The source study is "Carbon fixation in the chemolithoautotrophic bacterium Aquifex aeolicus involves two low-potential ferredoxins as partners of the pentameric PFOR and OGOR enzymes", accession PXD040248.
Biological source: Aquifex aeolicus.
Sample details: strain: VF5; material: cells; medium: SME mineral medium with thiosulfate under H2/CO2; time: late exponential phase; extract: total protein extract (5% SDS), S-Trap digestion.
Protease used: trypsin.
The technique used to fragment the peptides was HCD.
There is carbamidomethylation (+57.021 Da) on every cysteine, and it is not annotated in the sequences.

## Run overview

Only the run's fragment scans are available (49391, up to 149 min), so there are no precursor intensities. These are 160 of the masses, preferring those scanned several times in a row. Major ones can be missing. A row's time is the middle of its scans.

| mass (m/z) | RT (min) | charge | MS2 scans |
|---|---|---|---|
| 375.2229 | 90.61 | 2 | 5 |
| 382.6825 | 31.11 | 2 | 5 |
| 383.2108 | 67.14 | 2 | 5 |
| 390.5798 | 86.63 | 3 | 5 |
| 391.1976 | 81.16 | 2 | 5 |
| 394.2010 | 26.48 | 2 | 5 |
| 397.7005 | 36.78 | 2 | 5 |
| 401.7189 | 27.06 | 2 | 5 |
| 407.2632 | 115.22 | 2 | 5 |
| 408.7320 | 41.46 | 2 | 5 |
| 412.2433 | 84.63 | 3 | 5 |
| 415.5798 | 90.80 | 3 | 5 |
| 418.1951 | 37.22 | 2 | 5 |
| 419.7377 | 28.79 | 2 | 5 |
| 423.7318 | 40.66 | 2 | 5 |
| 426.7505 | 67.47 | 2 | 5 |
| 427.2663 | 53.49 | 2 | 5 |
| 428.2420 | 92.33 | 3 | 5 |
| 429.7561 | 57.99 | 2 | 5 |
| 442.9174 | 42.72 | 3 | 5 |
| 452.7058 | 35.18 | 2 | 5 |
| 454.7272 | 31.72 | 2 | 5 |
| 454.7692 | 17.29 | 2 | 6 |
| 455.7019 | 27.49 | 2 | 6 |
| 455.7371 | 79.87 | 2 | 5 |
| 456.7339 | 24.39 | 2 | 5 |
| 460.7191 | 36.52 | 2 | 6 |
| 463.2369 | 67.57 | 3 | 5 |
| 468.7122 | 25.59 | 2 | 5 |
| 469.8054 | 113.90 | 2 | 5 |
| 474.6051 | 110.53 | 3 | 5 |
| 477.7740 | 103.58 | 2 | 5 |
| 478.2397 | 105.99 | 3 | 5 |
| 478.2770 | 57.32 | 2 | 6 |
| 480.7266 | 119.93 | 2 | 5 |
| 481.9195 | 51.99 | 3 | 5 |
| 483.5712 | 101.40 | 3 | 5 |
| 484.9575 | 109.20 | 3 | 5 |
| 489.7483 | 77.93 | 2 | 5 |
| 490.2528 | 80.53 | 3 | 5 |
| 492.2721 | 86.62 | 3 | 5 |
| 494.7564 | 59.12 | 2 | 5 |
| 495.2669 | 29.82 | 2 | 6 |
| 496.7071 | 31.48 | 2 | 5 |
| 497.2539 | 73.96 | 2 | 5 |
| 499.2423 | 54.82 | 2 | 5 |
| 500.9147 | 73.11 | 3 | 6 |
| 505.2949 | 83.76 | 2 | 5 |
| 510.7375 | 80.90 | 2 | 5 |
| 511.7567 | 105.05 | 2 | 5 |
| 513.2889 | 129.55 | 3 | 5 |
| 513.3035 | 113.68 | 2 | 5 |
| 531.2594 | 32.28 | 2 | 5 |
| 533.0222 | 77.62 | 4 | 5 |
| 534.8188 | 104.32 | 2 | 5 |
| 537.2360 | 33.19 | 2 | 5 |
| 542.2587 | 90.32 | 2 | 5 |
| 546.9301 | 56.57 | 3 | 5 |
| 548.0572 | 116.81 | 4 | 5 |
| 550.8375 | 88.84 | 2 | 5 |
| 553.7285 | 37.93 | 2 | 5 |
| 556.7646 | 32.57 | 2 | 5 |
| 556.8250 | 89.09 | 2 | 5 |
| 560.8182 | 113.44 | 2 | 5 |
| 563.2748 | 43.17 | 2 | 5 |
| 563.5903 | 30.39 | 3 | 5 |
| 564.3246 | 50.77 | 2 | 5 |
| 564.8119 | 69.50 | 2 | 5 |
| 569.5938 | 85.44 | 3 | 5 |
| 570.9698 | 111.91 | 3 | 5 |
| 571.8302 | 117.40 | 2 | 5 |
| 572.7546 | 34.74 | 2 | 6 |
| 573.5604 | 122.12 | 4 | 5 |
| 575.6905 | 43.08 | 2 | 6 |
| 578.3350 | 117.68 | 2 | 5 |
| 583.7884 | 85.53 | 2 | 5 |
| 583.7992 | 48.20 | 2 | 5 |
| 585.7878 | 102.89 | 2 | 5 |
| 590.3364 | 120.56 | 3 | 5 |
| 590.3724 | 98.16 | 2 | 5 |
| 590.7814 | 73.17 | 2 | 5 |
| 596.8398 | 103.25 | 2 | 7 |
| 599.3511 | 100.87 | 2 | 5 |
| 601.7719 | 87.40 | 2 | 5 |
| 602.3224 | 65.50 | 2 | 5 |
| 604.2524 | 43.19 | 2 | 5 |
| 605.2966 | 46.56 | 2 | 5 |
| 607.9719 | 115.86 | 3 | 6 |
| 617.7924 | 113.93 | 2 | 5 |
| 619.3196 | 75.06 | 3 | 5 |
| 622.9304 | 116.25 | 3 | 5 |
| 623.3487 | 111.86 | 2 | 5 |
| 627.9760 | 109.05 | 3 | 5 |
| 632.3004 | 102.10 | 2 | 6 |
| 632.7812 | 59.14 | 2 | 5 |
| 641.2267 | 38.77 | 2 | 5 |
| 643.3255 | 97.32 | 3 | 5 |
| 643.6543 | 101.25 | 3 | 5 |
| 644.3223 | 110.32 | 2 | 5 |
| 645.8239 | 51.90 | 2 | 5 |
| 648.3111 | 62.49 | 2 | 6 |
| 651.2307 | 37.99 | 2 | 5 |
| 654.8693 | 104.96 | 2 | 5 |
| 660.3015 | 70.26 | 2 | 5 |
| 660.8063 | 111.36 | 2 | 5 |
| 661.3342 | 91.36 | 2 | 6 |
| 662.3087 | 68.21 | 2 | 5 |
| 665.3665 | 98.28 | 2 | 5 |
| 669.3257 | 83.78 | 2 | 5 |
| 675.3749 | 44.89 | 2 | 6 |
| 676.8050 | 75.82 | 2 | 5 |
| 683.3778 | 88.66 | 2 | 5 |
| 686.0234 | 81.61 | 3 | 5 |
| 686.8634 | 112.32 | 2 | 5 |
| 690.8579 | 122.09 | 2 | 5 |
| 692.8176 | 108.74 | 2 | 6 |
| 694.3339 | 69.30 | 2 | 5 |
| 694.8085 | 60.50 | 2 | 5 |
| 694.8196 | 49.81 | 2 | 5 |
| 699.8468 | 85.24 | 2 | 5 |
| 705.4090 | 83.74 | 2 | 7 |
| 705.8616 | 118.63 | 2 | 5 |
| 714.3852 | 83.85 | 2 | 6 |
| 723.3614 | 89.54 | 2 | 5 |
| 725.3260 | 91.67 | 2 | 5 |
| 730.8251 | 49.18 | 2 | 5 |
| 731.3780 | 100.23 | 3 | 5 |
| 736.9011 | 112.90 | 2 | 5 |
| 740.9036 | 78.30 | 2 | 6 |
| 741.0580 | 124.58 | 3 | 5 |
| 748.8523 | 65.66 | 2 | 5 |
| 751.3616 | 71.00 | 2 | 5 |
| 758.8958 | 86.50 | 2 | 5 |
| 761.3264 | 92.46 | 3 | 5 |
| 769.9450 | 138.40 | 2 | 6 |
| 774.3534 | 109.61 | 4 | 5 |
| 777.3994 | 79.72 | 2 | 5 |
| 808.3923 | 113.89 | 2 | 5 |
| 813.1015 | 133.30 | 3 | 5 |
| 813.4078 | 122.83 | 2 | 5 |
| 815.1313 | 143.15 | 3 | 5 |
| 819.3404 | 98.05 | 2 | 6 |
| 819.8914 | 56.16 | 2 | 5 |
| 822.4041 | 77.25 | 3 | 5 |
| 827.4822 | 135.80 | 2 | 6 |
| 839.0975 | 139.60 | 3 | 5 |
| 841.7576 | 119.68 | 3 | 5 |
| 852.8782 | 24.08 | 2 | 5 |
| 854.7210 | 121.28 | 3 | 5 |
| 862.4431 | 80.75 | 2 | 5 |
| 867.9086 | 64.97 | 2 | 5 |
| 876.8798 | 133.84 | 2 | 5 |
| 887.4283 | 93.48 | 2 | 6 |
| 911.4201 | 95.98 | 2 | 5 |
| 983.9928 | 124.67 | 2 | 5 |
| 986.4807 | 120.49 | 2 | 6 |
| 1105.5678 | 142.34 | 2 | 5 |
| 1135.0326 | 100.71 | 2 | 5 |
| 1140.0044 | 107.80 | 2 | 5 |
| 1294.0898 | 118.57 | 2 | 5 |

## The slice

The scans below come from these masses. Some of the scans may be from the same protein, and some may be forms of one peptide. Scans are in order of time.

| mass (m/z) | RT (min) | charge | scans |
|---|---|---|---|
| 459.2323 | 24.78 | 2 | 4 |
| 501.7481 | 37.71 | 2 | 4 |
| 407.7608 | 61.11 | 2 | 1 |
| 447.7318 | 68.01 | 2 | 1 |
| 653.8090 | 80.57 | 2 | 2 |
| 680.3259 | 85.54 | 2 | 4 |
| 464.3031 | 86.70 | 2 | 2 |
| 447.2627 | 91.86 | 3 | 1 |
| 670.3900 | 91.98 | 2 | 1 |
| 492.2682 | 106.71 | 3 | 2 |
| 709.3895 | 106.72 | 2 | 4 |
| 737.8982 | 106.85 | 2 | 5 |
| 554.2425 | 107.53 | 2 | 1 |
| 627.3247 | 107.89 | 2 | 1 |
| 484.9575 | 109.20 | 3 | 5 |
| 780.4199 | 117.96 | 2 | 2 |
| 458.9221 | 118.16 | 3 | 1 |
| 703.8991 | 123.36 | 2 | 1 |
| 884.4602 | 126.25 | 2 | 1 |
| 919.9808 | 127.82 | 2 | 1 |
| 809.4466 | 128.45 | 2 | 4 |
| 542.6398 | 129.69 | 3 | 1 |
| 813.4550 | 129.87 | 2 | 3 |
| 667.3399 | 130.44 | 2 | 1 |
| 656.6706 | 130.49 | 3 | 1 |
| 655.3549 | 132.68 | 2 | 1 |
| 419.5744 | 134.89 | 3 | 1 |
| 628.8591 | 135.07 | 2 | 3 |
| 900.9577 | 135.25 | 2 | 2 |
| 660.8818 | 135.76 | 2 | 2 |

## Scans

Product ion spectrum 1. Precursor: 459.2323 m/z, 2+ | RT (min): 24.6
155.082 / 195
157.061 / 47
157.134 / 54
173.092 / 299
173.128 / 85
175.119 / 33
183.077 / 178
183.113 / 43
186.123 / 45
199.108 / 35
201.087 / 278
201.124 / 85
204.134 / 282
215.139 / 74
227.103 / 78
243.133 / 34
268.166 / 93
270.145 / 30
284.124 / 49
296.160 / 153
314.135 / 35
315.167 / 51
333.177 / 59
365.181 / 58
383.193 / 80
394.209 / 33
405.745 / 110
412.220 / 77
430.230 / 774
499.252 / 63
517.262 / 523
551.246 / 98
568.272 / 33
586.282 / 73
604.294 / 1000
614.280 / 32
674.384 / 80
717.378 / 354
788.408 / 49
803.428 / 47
Sequences that fit: {"EALSSPEGK": "very strong"}
Source protein: Succinyl-CoA ligase alpha subunit (sucD1, O67729)
Annotation: y2 204.134, y3 333.177, y4 430.230, y5 517.262, y6 604.294, y7 717.378, y8 788.408, b2 201.087, y2-H2O 186.123, y3-H2O 315.167, y4-H2O 412.220, y5-H2O 499.252, y6-H2O 586.282, b2-H2O 183.077, b3-H2O 296.160, b4-H2O 383.193, a2 173.092, LS-CO internal 173.128, LS-H2O internal 183.113, PE-CO internal 199.108, LS internal 201.124, PE internal 227.103, PEG internal 284.124, SPE internal 314.135

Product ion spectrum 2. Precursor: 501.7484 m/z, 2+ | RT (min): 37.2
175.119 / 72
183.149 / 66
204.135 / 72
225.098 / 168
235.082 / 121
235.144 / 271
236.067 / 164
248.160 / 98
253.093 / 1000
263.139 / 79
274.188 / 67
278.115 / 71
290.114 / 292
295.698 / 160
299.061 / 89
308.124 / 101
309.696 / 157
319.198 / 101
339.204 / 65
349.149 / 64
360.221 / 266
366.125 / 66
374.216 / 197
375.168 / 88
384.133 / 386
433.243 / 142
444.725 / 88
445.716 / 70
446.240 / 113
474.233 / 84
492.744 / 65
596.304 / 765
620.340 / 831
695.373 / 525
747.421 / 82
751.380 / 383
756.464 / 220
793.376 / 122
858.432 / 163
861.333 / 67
Sequences that fit: none found

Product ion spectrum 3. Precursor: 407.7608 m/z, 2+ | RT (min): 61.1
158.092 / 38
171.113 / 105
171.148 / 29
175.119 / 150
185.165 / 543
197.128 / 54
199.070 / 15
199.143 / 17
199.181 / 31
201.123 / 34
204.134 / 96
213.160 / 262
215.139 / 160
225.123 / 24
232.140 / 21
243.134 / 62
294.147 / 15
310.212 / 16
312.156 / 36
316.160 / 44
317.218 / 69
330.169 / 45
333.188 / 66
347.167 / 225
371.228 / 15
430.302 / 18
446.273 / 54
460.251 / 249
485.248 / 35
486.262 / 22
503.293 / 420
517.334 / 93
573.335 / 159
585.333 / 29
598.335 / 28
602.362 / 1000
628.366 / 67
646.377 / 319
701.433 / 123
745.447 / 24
Sequences that fit: {"IVVGITGR": "very strong"}
Source protein: Succinyl-CoA ligase alpha subunit (sucD1, O67729)
Annotation: y1 175.119, y2 232.140, y3 333.188, y4 446.273, y5 503.293, y6 602.362, y7 701.433, b2 213.160, y1-NH3 158.092, y3-NH3 316.160, y5-NH3 486.262, y6-NH3 585.333, a2 185.165, GI internal 171.113, VV-CO internal 171.148, IT-H2O internal 197.128, VV internal 199.143, IT internal 215.139, VGIT internal 371.228

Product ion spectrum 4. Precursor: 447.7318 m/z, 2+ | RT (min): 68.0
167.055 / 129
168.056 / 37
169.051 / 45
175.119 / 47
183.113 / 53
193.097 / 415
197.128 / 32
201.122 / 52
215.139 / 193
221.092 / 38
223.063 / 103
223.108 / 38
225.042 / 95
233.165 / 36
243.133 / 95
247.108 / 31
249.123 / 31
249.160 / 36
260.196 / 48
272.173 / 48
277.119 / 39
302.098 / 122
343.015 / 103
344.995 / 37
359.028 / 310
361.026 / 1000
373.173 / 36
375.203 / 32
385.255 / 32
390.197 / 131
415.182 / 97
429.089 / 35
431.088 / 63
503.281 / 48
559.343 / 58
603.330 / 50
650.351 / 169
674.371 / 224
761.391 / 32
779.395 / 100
Sequences that fit: {"GYDADLIK": "strong"}
Source protein: Uncharacterized protein aq_372 (aq_372, O66695)
Annotation: y2 260.196, y5 559.343, y6 674.371, b2 221.092, a2 193.097

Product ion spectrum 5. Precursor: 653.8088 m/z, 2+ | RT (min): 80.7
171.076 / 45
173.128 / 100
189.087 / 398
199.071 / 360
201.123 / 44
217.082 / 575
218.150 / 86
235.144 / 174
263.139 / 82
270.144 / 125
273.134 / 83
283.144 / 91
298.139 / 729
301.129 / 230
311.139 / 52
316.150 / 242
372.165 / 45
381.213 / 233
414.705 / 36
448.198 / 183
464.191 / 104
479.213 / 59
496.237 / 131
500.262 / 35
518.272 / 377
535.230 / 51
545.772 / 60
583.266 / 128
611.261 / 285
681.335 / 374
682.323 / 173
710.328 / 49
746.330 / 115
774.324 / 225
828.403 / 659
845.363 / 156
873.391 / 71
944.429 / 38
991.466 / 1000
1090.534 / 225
Sequences that fit: {"DTVYFYHYAK": "very strong"}
Source protein: Succinyl-CoA ligase alpha subunit (sucD1, O67729)
Annotation: y2 218.150, y3 381.213, y4 518.272, y5 681.335, y6 828.403, y6^2+ 414.705, y7 991.466, y7^2+ 496.237, y8 1090.534, y8^2+ 545.772, b2 217.082, b3 316.150, b4 479.213, y2-NH3 201.123, y4-H2O 500.262, b2-H2O 199.071, b3-H2O 298.139, a2 189.087, VY-CO internal 235.144, VY internal 263.139, YH-CO internal 273.134, YF-CO internal 283.144, YH internal 301.129, YF internal 311.139, HYA internal 372.165, FYH internal 448.198, YHY internal 464.191, YHYA internal 535.230, YFYH internal 611.261

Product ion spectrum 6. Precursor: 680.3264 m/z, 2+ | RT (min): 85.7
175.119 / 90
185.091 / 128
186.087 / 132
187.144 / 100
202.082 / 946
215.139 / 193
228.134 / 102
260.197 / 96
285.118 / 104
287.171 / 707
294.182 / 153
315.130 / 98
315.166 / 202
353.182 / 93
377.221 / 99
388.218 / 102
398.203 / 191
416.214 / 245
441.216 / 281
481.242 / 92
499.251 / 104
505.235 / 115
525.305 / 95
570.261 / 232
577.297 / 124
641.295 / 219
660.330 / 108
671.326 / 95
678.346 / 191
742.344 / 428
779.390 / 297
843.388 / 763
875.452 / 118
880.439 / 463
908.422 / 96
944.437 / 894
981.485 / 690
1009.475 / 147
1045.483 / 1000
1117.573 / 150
Sequences that fit: {"SGGLTTTTAEM[Oxidation]FK": "very strong"}
Source protein: Succinyl-CoA ligase alpha subunit (sucD1, O67729)
Annotation: y2 294.182, y3 441.216, y4 570.261, y5 641.295, y6 742.344, y7 843.388, y8 944.437, y9 1045.483, b3 202.082, b4 315.166, b5 416.214, y3-CH4SO 377.221, y5-CH4SO 577.297, y6-CH4SO 678.346, y7-CH4SO 779.390, y8-CH4SO 880.439, y9-CH4SO 981.485, b5-H2O 398.203, b6-H2O 499.251, a4 287.171, a5 388.218, parent-H2O^2+ 671.326, LT-CO internal 187.144, LT internal 215.139, GGL internal 228.134

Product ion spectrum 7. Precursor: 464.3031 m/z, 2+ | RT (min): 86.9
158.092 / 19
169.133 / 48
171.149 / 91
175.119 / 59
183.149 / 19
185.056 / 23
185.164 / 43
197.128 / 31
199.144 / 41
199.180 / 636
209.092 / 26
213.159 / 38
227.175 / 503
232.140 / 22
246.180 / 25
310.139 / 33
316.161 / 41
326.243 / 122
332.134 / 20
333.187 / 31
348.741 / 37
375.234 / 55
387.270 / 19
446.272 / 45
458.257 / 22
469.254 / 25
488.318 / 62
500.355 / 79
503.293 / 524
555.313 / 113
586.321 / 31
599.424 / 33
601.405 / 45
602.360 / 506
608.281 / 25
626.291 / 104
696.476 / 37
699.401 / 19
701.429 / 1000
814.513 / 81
Compared with scan 3, this peptide measures about 113.08 Da heavier. The peaks in common include scan 3's y1, y2, y3, y4, y5, y6 and y7. Shifted by that mass: that scan's b2 to 326.243 (b3 here).
Sequences that fit: {"IIVVGITGR": "very strong"}
Source protein: Succinyl-CoA ligase alpha subunit (sucD1, O67729)
Annotation: y1 175.119, y2 232.140, y3 333.187, y4 446.272, y5 503.293, y6 602.360, y7 701.429, y8 814.513, b2 227.175, b3 326.243, y1-NH3 158.092, y3-NH3 316.161, a2 199.180, VV-CO internal 171.149, IV-CO internal 185.164, VV internal 199.144, IV internal 213.159

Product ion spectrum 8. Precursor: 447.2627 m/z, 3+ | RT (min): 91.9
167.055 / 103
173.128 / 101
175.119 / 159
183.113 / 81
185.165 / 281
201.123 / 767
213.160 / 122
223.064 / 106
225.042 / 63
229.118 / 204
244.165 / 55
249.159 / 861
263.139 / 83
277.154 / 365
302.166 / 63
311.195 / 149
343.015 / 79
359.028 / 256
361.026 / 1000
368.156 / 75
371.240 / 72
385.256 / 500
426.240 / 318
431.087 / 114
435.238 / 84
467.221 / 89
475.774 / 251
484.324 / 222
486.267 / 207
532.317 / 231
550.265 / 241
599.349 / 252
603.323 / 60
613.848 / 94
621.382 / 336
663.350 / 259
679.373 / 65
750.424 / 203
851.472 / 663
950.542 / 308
Sequences that fit: {"IYIVTEHVPIR": "very strong"}
Source protein: Succinyl-CoA ligase alpha subunit (sucD1, O67729)
Annotation: y1 175.119, y3 385.256, y4 484.324, y5 621.382, y5^2+ 311.195, y6 750.424, y7 851.472, y7^2+ 426.240, y8 950.542, y8^2+ 475.774, y9^2+ 532.317, y10^2+ 613.848, b2 277.154, a2 249.159, VT-CO internal 173.128, VT-H2O internal 183.113, IV-CO internal 185.165, VT internal 201.123, IV internal 213.160, TEH internal 368.156, VTEH internal 467.221

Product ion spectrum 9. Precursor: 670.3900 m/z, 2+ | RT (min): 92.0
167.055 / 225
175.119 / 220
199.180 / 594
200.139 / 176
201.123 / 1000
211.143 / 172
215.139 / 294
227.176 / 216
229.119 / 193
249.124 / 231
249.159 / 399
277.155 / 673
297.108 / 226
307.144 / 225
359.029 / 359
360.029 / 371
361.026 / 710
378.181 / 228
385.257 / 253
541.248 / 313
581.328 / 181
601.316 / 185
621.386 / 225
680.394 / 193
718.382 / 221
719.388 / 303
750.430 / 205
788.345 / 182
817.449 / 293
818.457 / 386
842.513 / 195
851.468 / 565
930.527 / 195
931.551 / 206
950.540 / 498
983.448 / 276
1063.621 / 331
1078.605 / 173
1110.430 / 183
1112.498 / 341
Same neutral mass as scan 8, at another charge and at about the same time. The peaks in common include scan 8's b2, y1, y3, y5, y6, y7 and y8.
Sequences that fit: {"IYIVTEHVPIR": "very strong"}
Source protein: Succinyl-CoA ligase alpha subunit (sucD1, O67729)
Annotation: y1 175.119, y3 385.257, y5 621.386, y6 750.430, y7 851.468, y8 950.540, y9 1063.621, b2 277.155, b6 719.388, a2 249.159

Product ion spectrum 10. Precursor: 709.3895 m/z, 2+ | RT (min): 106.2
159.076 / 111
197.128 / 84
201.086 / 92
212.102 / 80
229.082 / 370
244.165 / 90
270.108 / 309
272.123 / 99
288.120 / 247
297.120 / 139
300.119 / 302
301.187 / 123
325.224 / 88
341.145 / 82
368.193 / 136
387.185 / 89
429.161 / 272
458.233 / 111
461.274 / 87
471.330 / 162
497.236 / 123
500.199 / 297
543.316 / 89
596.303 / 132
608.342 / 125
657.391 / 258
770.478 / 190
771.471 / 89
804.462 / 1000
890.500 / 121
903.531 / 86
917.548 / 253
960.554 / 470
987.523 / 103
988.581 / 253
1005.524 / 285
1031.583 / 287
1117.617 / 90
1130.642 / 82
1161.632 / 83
Sequences that fit: {"GTEVAGVPVFNTVK": "very strong"}
Source protein: Succinyl-CoA ligase alpha subunit (sucD1, O67729)
Annotation: y4 461.274, y5 608.342, y7 804.462, y8 903.531, y9 960.554, y10 1031.583, b2 159.076, b3 288.120, b4 387.185, b5 458.233, b3-H2O 270.108, b6-H2O 497.236, b7-H2O 596.303, VP internal 197.128

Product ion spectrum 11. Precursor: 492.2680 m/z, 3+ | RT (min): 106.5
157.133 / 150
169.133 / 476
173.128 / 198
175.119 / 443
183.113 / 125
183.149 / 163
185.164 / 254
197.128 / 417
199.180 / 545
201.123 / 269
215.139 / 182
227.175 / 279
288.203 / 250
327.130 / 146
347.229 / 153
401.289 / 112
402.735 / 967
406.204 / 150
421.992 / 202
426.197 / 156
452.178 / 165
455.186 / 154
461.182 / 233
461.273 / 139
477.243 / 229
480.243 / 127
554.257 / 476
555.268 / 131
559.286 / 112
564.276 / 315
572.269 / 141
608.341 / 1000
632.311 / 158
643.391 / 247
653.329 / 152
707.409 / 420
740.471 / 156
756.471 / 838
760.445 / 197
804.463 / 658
Relative to scan 10, the neutral mass is about 57.02 Da heavier. Recurring here: that scan's y4, y5 and y7.
Sequences that fit: {"GGTEVAGVPVFNTVK": "strong"}
Source protein: Succinyl-CoA ligase alpha subunit (sucD1, O67729)
Annotation: y3 347.229, y4 461.273, y5 608.341, y6 707.409, y7 804.463, y7^2+ 402.735, b7 572.269, b4-H2O 327.130, b5-H2O 426.197, b7-H2O 554.257, b8-H2O 653.329, PVFNT internal 559.286

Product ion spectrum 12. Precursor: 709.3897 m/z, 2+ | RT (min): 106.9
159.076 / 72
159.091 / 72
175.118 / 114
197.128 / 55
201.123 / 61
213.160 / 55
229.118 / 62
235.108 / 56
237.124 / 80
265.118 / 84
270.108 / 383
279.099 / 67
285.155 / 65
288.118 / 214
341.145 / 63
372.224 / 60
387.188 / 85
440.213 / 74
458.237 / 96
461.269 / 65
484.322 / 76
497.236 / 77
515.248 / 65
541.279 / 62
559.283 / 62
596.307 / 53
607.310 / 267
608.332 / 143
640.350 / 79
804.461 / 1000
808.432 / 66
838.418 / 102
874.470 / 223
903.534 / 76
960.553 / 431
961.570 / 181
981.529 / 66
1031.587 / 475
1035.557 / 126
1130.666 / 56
Same precursor as scan 10. The peaks in common include scan 10's b3, b4, y4, y5, y7, y8, y9 and y10.
Sequences that fit: {"GTEVAGVPVFNTVK": "very strong"}
Source protein: Succinyl-CoA ligase alpha subunit (sucD1, O67729)
Annotation: y4 461.269, y5 608.332, y7 804.461, y8 903.534, y9 960.553, y10 1031.587, y11 1130.666, b2 159.076, b3 288.118, b4 387.188, b6 515.248, b3-H2O 270.108, b5-H2O 440.213, b6-H2O 497.236, b7-H2O 596.307, VP internal 197.128, TV internal 201.123, EV internal 229.118, PVFN internal 458.237, PVFNT internal 559.283

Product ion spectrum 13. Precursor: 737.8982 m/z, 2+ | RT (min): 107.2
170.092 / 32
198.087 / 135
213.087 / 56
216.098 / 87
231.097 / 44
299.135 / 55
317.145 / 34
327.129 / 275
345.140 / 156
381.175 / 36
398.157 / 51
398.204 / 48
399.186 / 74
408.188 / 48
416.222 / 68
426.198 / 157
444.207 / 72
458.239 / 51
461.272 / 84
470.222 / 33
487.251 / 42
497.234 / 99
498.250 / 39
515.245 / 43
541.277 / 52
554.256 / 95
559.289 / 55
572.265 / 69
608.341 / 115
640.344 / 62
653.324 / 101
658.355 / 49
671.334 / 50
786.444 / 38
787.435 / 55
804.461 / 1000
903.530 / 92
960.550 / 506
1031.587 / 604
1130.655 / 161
Same neutral mass as scan 11, at another charge. The peaks in common include that scan's b7, y4, y5 and y7.
Sequences that fit: {"GGTEVAGVPVFNTVK": "very strong"}
Source protein: Succinyl-CoA ligase alpha subunit (sucD1, O67729)
Annotation: y4 461.272, y5 608.341, y7 804.461, y8 903.530, y9 960.550, y10 1031.587, y11 1130.655, b3 216.098, b4 345.140, b5 444.207, b6 515.245, b7 572.265, b8 671.334, y7-H2O 786.444, y7-NH3 787.435, b3-H2O 198.087, b4-H2O 327.129, b5-H2O 426.198, b6-H2O 497.234, b7-H2O 554.256, b8-H2O 653.324, a4 317.145, a6 487.251, TE-H2O internal 213.087, TE internal 231.097, PVFN internal 458.239, PVFNT internal 559.289, PVFNTV internal 658.355

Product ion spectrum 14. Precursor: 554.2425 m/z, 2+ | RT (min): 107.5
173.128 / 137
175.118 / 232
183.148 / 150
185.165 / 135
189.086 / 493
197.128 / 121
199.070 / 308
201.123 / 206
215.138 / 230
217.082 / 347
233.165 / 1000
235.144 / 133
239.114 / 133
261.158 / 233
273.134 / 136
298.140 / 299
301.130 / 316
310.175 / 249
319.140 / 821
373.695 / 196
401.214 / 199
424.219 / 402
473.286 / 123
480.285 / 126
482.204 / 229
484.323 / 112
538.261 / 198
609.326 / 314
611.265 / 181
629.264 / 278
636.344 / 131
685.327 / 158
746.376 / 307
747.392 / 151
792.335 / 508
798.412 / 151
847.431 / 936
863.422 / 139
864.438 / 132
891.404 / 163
Compared with scan 5, this peptide measures about 199.13 Da lighter. Recurring here: scan 5's b2. Moved by the same mass: scan 5's y4 to 319.140 (y2 here), y5 to 482.204 (y3 here), y7 to 792.335 (y5 here), y8 to 891.404 (y6 here).
Sequences that fit: {"DTVYFYHY": "very strong"}
Source protein: Succinyl-CoA ligase alpha subunit (sucD1, O67729)
Annotation: y2 319.140, y3 482.204, y5 792.335, y6 891.404, b2 217.082, y2-H2O 301.130, y4-H2O 611.265, b2-H2O 199.070, b3-H2O 298.140, a2 189.086

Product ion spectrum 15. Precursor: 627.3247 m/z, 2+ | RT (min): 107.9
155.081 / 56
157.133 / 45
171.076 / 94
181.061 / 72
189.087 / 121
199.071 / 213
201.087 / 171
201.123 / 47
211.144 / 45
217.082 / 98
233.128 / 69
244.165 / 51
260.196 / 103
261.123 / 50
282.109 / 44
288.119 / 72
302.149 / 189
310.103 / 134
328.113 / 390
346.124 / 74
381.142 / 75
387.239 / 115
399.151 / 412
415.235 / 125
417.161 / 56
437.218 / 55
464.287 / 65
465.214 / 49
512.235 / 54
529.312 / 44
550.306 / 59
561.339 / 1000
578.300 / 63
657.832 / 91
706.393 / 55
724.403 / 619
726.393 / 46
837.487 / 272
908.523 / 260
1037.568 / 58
Sequences that fit: {"ESEALYPGFIK": "very strong"}
Source protein: Succinyl-CoA ligase alpha subunit (sucD1, O67729)
Annotation: y2 260.196, y4 464.287, y5 561.339, y6 724.403, y7 837.487, y8 908.523, y9 1037.568, b2 217.082, b3 346.124, b4 417.161, b2-H2O 199.071, b3-H2O 328.113, b4-H2O 399.151, b5-H2O 512.235, a2 189.087, PG internal 155.081, EA internal 201.087, YP-CO internal 233.128, YP internal 261.123, SEA internal 288.119, PGF internal 302.149, PGFI internal 415.235, YPGF internal 465.214

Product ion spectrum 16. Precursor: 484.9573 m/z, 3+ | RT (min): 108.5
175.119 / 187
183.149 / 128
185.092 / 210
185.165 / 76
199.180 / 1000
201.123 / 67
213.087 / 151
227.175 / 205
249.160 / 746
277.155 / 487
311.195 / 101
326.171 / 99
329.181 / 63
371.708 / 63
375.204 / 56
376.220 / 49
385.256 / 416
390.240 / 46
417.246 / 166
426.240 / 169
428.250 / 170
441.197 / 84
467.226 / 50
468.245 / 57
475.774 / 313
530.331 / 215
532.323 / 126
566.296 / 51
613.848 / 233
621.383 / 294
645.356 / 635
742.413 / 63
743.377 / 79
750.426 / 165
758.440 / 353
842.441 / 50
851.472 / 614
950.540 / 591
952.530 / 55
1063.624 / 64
Relative to scan 8, the neutral mass is about 113.08 Da heavier. Recurring here: scan 8's y5, y5^2+, y6, y7, y7^2+, y8, y8^2+ and y10^2+. Moved by the same mass: that scan's b2 to 390.240 (b3 here).
Sequences that fit: {"LIYIVTEHVPIR": "very strong"}
Source protein: Succinyl-CoA ligase alpha subunit (sucD1, O67729)
Annotation: y1 175.119, y3 385.256, y5 621.383, y5^2+ 311.195, y6 750.426, y7 851.472, y7^2+ 426.240, y8 950.540, y8^2+ 475.774, y9 1063.624, y10^2+ 613.848, b2 227.175, b3 390.240, a2 199.180, VT internal 201.123, IY-CO internal 249.160, IY internal 277.155, YIV internal 376.220, VTEH internal 467.226

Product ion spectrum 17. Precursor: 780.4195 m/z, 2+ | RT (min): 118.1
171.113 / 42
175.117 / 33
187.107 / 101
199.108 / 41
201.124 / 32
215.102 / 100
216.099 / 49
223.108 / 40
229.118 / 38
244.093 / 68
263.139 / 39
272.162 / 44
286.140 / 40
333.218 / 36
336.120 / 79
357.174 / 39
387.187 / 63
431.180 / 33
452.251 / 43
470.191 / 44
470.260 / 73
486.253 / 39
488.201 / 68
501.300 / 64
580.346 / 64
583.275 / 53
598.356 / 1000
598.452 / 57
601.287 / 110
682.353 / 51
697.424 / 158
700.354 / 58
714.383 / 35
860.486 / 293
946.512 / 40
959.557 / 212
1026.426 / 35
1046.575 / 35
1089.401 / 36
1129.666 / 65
Sequences that fit: {"DVN[Deamidated]TGLVYVPPASVK": "strong"}
Source protein: Succinyl-CoA ligase alpha subunit (sucD1, O67729)
Annotation: y3 333.218, y5 501.300, y6 598.356, y7 697.424, y8 860.486, y9 959.557, y11 1129.666, b2 215.102, b4 431.180, b5 488.201, b6 601.287, b7 700.354, y6-H2O 580.346, y14-NH3^2+ 714.383, b5-H2O 470.191, b6-H2O 583.275, b7-H2O 682.353, a2 187.107, GL internal 171.113, VY internal 263.139, TGL internal 272.162, N[Deamidated]TGL internal 387.187, PPASV internal 452.251

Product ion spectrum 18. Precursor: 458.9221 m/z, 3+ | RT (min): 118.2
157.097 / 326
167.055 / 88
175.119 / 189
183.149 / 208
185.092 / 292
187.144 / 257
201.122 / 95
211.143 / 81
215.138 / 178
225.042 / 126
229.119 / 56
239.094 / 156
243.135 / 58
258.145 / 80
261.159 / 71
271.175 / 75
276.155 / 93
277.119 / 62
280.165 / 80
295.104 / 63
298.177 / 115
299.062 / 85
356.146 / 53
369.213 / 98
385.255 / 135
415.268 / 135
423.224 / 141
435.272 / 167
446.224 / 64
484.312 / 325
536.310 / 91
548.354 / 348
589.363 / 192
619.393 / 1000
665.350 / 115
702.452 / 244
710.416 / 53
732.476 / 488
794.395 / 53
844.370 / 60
Sequences that fit: {"KLELPEELFEK": "very strong"}
Source protein: Uncharacterized protein aq_372 (aq_372, O66695)
Annotation: y2 276.155, y3 423.224, y4 536.310, y5 665.350, y6 794.395, y7^2+ 446.224, b4 484.312, b6 710.416, y2-H2O 258.145

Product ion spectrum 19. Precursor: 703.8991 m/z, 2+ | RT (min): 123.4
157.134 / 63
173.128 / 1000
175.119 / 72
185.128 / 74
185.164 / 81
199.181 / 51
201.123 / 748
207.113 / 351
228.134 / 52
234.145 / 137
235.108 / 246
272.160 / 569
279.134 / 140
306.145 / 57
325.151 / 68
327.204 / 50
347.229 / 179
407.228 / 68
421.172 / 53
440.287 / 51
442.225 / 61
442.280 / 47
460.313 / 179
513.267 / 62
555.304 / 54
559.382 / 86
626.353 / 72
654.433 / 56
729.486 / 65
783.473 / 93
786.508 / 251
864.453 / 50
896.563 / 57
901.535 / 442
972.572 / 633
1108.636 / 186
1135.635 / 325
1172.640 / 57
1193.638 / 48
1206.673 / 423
Sequences that fit: {"SIAYADGGLVILSK": "very strong"}
Source protein: Succinyl-CoA ligase alpha subunit (sucD1, O67729)
Annotation: y2 234.145, y3 347.229, y4 460.313, y5 559.382, y7 729.486, y8 786.508, y9 901.535, y10 972.572, y11 1135.635, y12 1206.673, b2 201.123, b3 272.160, a2 173.128, IA-CO internal 157.134, IA internal 185.128, AY-CO internal 207.113, GGL internal 228.134, AY internal 235.108, AYA internal 306.145, GGLV internal 327.204, AYAD internal 421.172

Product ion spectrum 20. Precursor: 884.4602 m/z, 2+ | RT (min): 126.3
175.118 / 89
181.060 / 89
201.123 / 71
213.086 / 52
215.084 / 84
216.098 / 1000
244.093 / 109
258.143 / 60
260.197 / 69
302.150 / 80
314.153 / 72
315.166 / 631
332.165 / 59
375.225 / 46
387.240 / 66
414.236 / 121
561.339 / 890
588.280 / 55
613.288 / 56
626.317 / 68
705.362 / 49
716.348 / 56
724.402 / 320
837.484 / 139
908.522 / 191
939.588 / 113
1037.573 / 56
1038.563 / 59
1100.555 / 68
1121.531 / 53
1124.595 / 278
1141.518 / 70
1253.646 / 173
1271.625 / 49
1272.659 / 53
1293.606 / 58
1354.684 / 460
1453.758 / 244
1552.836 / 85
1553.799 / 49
Relative to scan 15, this peptide measures about 514.27 Da heavier. Recurring here: scan 15's y2, y5, y6, y7, y8 and y9.
Sequences that fit: {"SQVVTESEALYPGFIK": "very strong"}
Source protein: Succinyl-CoA ligase alpha subunit (sucD1, O67729)
Annotation: y2 260.197, y5 561.339, y6 724.402, y7 837.484, y8 908.522, y9 1037.573, y10 1124.595, y11 1253.646, y12 1354.684, y13 1453.758, y14 1552.836, b2 216.098, b3 315.166, b4 414.236, b6-H2O 626.317, VT internal 201.123, PGF internal 302.150

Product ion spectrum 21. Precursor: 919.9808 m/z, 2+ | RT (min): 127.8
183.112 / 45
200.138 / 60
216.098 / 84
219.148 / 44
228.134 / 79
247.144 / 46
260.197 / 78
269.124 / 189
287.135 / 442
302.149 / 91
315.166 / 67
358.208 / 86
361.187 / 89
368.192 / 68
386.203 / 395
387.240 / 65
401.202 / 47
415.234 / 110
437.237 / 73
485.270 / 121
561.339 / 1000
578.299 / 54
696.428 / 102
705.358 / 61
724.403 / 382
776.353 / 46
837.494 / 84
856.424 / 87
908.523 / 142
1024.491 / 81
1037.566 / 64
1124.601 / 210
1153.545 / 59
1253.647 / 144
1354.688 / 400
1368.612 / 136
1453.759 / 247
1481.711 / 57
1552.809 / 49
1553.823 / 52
Relative to scan 20, the neutral mass is about 71.04 Da heavier. The peaks in common include that scan's y6, y7, y8, y9, y10, y11, y12 and y13. Moved by the same mass: that scan's b2 to 287.135 (b3 here), b3 to 386.203 (b4 here), b4 to 485.270 (b5 here).
Sequences that fit: {"ASQVVTESEALYPGFIK": "very strong"}
Source protein: Succinyl-CoA ligase alpha subunit (sucD1, O67729)
Annotation: y2 260.197, y5 561.339, y6 724.403, y7 837.494, y8 908.523, y9 1037.566, y10 1124.601, y11 1253.647, y12 1354.688, y13 1453.759, b3 287.135, b4 386.203, b5 485.270, b3-H2O 269.124, b4-H2O 368.192, a4 358.208, QV-CO internal 200.138, SQ internal 216.098, QV internal 228.134, PGF internal 302.149, SQV internal 315.166, SEAL internal 401.202, PGFI internal 415.234

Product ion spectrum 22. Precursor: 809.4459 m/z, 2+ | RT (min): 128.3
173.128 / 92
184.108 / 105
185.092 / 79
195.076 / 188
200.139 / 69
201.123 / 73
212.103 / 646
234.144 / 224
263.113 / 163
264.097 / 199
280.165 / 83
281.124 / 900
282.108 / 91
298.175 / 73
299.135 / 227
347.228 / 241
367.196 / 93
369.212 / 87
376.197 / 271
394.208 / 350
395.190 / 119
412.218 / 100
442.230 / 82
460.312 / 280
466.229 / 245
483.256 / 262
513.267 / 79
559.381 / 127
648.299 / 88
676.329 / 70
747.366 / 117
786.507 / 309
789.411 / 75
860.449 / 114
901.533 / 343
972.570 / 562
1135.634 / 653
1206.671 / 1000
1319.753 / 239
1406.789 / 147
Against scan 19, this peptide measures about 211.09 Da heavier. The peaks in common include that scan's y3, y4, y5, y8, y9, y10, y11 and y12. Moved by the same mass: that scan's b2 to 412.218 (b4 here), b3 to 483.256 (b5 here).
Sequences that fit: {"NPSIAYADGGLVILSK": "very strong"}
Source protein: Succinyl-CoA ligase alpha subunit (sucD1, O67729)
Annotation: y2 234.144, y3 347.228, y4 460.312, y5 559.381, y8 786.507, y9 901.533, y10 972.570, y11 1135.634, y12 1206.671, y13 1319.753, y14 1406.789, b2 212.103, b3 299.135, b4 412.218, b5 483.256, b2-NH3 195.076, b3-H2O 281.124, b3-NH3 282.108, b4-H2O 394.208, b4-NH3 395.190, b5-NH3 466.229, a2 184.108, SI-CO internal 173.128, PS internal 185.092, SI internal 201.123, PSI-H2O internal 280.165, PSI internal 298.175, PSIA internal 369.212

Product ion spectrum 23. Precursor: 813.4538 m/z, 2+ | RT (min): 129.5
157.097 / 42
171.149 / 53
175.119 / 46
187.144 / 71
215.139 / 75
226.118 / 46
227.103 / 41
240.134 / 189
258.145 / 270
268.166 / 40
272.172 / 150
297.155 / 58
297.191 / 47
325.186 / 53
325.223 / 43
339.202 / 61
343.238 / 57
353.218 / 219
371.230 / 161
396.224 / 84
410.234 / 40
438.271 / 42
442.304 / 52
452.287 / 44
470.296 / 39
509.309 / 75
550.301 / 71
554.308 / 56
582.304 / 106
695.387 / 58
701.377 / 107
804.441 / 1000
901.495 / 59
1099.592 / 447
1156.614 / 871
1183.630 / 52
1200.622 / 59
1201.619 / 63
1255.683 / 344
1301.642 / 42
Sequences that fit: {"GVTIVGPTSLGCIVPR": "very strong"}
Source protein: Succinyl-CoA ligase alpha subunit (sucD1, O67729)
Annotation: y1 175.119, y2 272.172, y6 701.377, y8 901.495, y10 1099.592, y10^2+ 550.301, y11 1156.614, b2 157.097, b3 258.145, b4 371.230, b5 470.296, b13 1255.683, b3-H2O 240.134, b4-H2O 353.218, b5-H2O 452.287, b6-H2O 509.309, a5 442.304, TI-CO internal 187.144, TI internal 215.139

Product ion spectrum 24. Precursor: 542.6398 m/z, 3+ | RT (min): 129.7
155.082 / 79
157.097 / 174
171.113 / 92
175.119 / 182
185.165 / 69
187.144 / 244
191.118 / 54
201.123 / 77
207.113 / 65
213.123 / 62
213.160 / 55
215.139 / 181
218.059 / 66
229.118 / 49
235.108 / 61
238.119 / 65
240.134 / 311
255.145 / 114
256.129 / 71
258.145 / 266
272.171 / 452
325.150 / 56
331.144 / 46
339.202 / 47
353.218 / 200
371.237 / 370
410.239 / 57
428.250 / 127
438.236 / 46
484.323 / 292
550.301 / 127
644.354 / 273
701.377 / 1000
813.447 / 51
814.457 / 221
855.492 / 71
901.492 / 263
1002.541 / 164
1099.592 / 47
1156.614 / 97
The same neutral mass as scan 23, at another charge and at about the same time. The peaks in common include scan 23's b3, y1, y2, y6, y8, y10, y10^2+ and y11.
Sequences that fit: {"GVTIVGPTSLGCIVPR": "very strong"}
Source protein: Succinyl-CoA ligase alpha subunit (sucD1, O67729)
Annotation: y1 175.119, y2 272.171, y3 371.237, y4 484.323, y5 644.354, y6 701.377, y7 814.457, y8 901.492, y9 1002.541, y10 1099.592, y10^2+ 550.301, y11 1156.614, b2 157.097, b3 258.145, y2-NH3 255.145, b3-H2O 240.134, b4-H2O 353.218, GP internal 155.082, LG internal 171.113, IV-CO internal 185.165, TI-CO internal 187.144, VT internal 201.123, IV internal 213.160, TI internal 215.139, GC internal 218.059, GPT-H2O internal 238.119, GPT internal 256.129, LGC internal 331.144

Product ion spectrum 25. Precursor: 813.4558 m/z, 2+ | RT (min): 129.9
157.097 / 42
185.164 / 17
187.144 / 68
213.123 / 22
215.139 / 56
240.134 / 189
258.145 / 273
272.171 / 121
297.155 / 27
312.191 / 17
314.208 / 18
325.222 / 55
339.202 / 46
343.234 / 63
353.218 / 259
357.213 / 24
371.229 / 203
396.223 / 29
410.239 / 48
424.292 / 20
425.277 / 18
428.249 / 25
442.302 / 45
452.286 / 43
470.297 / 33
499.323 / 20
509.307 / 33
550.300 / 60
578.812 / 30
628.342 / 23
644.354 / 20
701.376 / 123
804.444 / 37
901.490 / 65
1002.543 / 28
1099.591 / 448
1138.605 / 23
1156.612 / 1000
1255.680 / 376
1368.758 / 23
The same neutral mass as scan 24, at another charge and at about the same time. Shared peaks include scan 24's y2, y5, y6, y8, y9, y10, y10^2+ and y11.
Sequences that fit: {"GVTIVGPTSLGCIVPR": "very strong"}
Source protein: Succinyl-CoA ligase alpha subunit (sucD1, O67729)
Annotation: y2 272.171, y5 644.354, y6 701.376, y8 901.490, y9 1002.543, y10 1099.591, y10^2+ 550.300, y11 1156.612, y11^2+ 578.812, y12^2+ 628.342, y13 1368.758, b2 157.097, b3 258.145, b4 371.229, b5 470.297, b13 1255.680, y11-H2O 1138.605, b3-H2O 240.134, b4-H2O 353.218, b5-H2O 452.286, b6-H2O 509.307, a4 343.234, a5 442.302, parent-H2O^2+ 804.444, TI-CO internal 187.144, TI internal 215.139, VTI internal 314.208

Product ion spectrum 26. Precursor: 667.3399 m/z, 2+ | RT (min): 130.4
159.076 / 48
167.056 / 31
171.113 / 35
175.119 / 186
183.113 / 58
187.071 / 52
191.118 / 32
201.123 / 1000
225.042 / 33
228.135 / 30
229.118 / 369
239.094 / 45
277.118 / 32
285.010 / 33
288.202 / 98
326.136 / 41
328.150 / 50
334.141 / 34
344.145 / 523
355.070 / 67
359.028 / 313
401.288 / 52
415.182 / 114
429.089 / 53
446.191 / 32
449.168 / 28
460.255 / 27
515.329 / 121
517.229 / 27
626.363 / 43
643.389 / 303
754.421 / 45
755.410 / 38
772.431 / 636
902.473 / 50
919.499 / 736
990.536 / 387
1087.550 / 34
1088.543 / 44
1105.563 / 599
Sequences that fit: {"DLDAFEQNLIR": "very strong"}
Source protein: Uncharacterized protein aq_372 (aq_372, O66695)
Annotation: y1 175.119, y2 288.202, y3 401.288, y4 515.329, y5 643.389, y6 772.431, y7 919.499, y7^2+ 460.255, y8 990.536, y9 1105.563, b2 229.118, b3 344.145, b4 415.182, y5-NH3 626.363, y6-H2O 754.421, y6-NH3 755.410, y7-NH3 902.473, y9-H2O 1087.550, y9-NH3 1088.543, b3-H2O 326.136, a2 201.123, DA-CO internal 159.076, DA internal 187.071, NL internal 228.135, FE internal 277.118, DAF internal 334.141

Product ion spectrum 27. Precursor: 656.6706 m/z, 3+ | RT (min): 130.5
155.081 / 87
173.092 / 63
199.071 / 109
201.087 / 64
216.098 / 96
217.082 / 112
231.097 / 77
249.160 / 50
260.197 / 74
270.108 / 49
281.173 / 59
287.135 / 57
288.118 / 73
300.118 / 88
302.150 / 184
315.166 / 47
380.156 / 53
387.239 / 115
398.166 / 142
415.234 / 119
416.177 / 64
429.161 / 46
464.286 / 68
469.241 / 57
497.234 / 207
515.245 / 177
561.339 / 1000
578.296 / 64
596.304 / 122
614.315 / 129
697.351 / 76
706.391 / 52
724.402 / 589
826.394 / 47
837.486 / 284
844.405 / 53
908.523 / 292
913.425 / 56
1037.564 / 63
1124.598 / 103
Compared with scan 21, the neutral mass is about 129.04 Da heavier. Shared peaks include scan 21's y2, y5, y6, y7, y8, y9 and y10. Shifted by that mass: scan 21's b3 to 416.177 (b4 here), b4 to 515.245 (b5 here), b5 to 614.315 (b6 here).
Sequences that fit: {"EASQVVTESEALYPGFIK": "very strong"}
Source protein: Succinyl-CoA ligase alpha subunit (sucD1, O67729)
Annotation: y2 260.197, y4 464.286, y5 561.339, y5^2+ 281.173, y6 724.402, y7 837.486, y8 908.523, y9 1037.564, y10 1124.598, b2 201.087, b3 288.118, b4 416.177, b5 515.245, b6 614.315, b8 844.405, b3-H2O 270.108, b4-H2O 398.166, b5-H2O 497.234, b6-H2O 596.304, b7-H2O 697.351, b8-H2O 826.394, b9-H2O 913.425, a2 173.092, PG internal 155.081, ES-H2O internal 199.071, SQ internal 216.098, ES internal 217.082, TE internal 231.097, ASQ internal 287.135, PGF internal 302.150, SQV internal 315.166, PGFI internal 415.234

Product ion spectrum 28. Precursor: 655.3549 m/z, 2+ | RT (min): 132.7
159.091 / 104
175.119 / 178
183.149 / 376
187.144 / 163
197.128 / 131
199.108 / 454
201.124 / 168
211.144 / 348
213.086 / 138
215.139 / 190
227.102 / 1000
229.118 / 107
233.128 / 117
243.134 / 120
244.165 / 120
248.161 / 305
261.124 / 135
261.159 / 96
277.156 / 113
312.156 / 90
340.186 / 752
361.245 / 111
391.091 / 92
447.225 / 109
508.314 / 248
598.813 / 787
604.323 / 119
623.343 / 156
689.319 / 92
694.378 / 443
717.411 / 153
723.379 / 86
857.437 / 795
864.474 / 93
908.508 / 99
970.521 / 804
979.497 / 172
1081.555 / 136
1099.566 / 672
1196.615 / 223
Sequences that fit: {"LPELYADFLTK": "very strong"}
Source protein: Uncharacterized protein aq_372 (aq_372, O66695)
Annotation: y2 248.161, y3 361.245, y4 508.314, y5 623.343, y6 694.378, y7 857.437, y8 970.521, y9 1099.566, y10 1196.615, y10^2+ 598.813, b2 211.144, b3 340.186, y9-H2O 1081.555, a2 183.149, LT-CO internal 187.144, LT-H2O internal 197.128, PE-CO internal 199.108, LT internal 215.139, PE internal 227.102, EL internal 243.134, FL internal 261.159, LY internal 277.156, ADFL internal 447.225

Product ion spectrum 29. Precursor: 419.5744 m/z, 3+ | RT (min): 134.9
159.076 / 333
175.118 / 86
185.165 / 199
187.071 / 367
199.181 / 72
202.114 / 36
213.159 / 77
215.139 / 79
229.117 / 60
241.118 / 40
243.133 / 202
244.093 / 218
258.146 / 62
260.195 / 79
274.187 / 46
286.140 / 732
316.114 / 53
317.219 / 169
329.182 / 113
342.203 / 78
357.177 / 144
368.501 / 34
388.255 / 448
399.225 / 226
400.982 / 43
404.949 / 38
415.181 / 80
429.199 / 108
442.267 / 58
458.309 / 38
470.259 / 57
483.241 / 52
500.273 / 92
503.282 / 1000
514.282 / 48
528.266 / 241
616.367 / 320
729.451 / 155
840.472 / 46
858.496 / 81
Sequences that fit: {"DAVIELIDAGIK": "very strong"}
Source protein: Succinyl-CoA ligase alpha subunit (sucD1, O67729)
Annotation: y2 260.195, y3 317.219, y4 388.255, y5 503.282, y6 616.367, y7 729.451, y8 858.496, b2 187.071, b3 286.140, b4 399.225, b5 528.266, a2 159.076, a3 258.146, a5 500.273, VI-CO internal 185.165, VI internal 213.159, IE-CO internal 215.139, ID internal 229.117, IE internal 243.133, DAG internal 244.093, VIE internal 342.203, IDAG internal 357.177

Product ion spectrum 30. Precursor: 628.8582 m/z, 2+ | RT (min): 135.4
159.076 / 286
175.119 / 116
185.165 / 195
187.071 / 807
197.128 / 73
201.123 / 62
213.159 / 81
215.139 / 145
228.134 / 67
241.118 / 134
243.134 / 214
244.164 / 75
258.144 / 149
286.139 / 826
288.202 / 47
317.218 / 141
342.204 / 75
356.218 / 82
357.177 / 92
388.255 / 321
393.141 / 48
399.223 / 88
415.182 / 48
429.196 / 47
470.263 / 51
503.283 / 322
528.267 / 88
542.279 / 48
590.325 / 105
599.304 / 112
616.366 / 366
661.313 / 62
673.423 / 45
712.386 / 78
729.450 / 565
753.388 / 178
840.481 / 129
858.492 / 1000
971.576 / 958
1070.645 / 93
The same neutral mass as scan 29, at another charge. Shared peaks include scan 29's b4, b5, y3, y4, y5, y6, y7 and y8.
Sequences that fit: {"DAVIELIDAGIK": "very strong"}
Source protein: Succinyl-CoA ligase alpha subunit (sucD1, O67729)
Annotation: y3 317.218, y4 388.255, y5 503.283, y6 616.366, y7 729.450, y8 858.492, y9 971.576, y10 1070.645, b2 187.071, b3 286.139, b4 399.223, b5 528.267, y8-H2O 840.481, a2 159.076, a3 258.144, VI-CO internal 185.165, VI internal 213.159, IE-CO internal 215.139, IE internal 243.134, VIE internal 342.204, IEL internal 356.218, IDAG internal 357.177

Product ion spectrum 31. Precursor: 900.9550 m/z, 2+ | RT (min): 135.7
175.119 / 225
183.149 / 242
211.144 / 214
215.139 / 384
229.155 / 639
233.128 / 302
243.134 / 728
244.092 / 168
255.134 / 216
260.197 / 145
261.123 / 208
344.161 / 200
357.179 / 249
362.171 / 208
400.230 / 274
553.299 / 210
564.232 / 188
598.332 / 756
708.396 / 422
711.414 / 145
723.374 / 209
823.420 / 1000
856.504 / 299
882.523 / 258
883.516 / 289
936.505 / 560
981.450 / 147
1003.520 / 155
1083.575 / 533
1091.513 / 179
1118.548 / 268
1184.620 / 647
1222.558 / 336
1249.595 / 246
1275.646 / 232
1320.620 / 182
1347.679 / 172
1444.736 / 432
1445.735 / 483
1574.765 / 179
Sequences that fit: {"LENPYTFIN[Deamidated]GYDIIK": "very strong"}
Source protein: Uncharacterized protein aq_372 (aq_372, O66695)
Annotation: y2 260.197, y6 708.396, y7 823.420, y8 936.505, y9 1083.575, y10 1184.620, y11 1347.679, y12 1444.736, b2 243.134, b3 357.179, a2 215.139, PY-CO internal 233.128, EN internal 244.092, PY internal 261.123, PYT-H2O internal 344.161, PYT internal 362.171, y12 isotope 1445.735

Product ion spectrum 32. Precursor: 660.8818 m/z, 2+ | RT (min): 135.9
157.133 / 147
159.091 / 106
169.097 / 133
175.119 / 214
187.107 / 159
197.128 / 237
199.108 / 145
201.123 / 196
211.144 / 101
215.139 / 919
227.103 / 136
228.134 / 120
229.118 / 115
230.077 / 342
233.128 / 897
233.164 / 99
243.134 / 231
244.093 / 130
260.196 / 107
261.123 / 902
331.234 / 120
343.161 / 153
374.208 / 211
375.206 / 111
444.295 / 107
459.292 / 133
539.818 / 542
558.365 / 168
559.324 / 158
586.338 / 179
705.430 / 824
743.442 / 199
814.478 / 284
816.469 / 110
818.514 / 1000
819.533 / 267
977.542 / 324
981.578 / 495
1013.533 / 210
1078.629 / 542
Sequences that fit: {"EIPYIFVQALK": "very strong"}
Source protein: Uncharacterized protein aq_372 (aq_372, O66695)
Annotation: y2 260.196, y3 331.234, y4 459.292, y5 558.365, y6 705.430, y7 818.514, y8 981.578, y9 1078.629, y9^2+ 539.818, b2 243.134, a2 215.139, IP internal 211.144, VQ internal 228.134, PY-CO internal 233.128, PY internal 261.123, IPY internal 374.208, FVQ internal 375.206

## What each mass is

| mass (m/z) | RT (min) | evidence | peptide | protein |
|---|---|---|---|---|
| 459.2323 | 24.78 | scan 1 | EALSSPEGK | sucD1 |
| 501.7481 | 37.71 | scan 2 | no label | - |
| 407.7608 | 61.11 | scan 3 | IVVGITGR | sucD1 |
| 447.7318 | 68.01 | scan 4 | GYDADLIK | aq_372 |
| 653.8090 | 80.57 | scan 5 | DTVYFYHYAK | sucD1 |
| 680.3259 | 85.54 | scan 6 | SGGLTTTTAEM[Oxidation]FK | sucD1 |
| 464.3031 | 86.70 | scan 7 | IIVVGITGR | sucD1 |
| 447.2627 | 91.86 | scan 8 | IYIVTEHVPIR | sucD1 |
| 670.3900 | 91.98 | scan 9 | IYIVTEHVPIR | sucD1 |
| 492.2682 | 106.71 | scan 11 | GGTEVAGVPVFNTVK | sucD1 |
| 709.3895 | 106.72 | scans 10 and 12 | GTEVAGVPVFNTVK | sucD1 |
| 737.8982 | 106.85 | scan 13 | GGTEVAGVPVFNTVK | sucD1 |
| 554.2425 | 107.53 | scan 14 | DTVYFYHY | sucD1 |
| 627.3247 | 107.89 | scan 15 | ESEALYPGFIK | sucD1 |
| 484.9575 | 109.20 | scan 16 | LIYIVTEHVPIR | sucD1 |
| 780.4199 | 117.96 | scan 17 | DVN[Deamidated]TGLVYVPPASVK | sucD1 |
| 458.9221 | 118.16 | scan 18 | KLELPEELFEK | aq_372 |
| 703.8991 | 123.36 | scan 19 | SIAYADGGLVILSK | sucD1 |
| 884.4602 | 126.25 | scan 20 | SQVVTESEALYPGFIK | sucD1 |
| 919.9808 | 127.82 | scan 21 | ASQVVTESEALYPGFIK | sucD1 |
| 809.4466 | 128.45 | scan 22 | NPSIAYADGGLVILSK | sucD1 |
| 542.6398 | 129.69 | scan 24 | GVTIVGPTSLGCIVPR | sucD1 |
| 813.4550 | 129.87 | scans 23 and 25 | GVTIVGPTSLGCIVPR | sucD1 |
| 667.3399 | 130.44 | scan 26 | DLDAFEQNLIR | aq_372 |
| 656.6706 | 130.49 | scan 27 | EASQVVTESEALYPGFIK | sucD1 |
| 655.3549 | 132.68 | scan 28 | LPELYADFLTK | aq_372 |
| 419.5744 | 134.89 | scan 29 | DAVIELIDAGIK | sucD1 |
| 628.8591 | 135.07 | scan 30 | DAVIELIDAGIK | sucD1 |
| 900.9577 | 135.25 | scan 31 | LENPYTFIN[Deamidated]GYDIIK | aq_372 |
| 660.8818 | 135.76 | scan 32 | EIPYIFVQALK | aq_372 |

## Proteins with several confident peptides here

- Scans 1, 3, 5, 6, 7, 8, 9, 10, 11, 12, 13, 14, 15, 16, 17, 19, 20, 21, 22, 23, 24, 25, 27, 29 and 30: 19 peptides of Succinyl-CoA ligase alpha subunit (sucD1, O67729). These scans cover residues 38-64, 72-144, 147-162 and 174-202 of its 368 residues.
- Scans 4, 18, 26, 28, 31 and 32: 6 peptides of Uncharacterized protein aq_372 (aq_372, O66695). These scans cover residues 39-60, 85-99, 385-392, 467-477 and 485-495 of its 531 residues.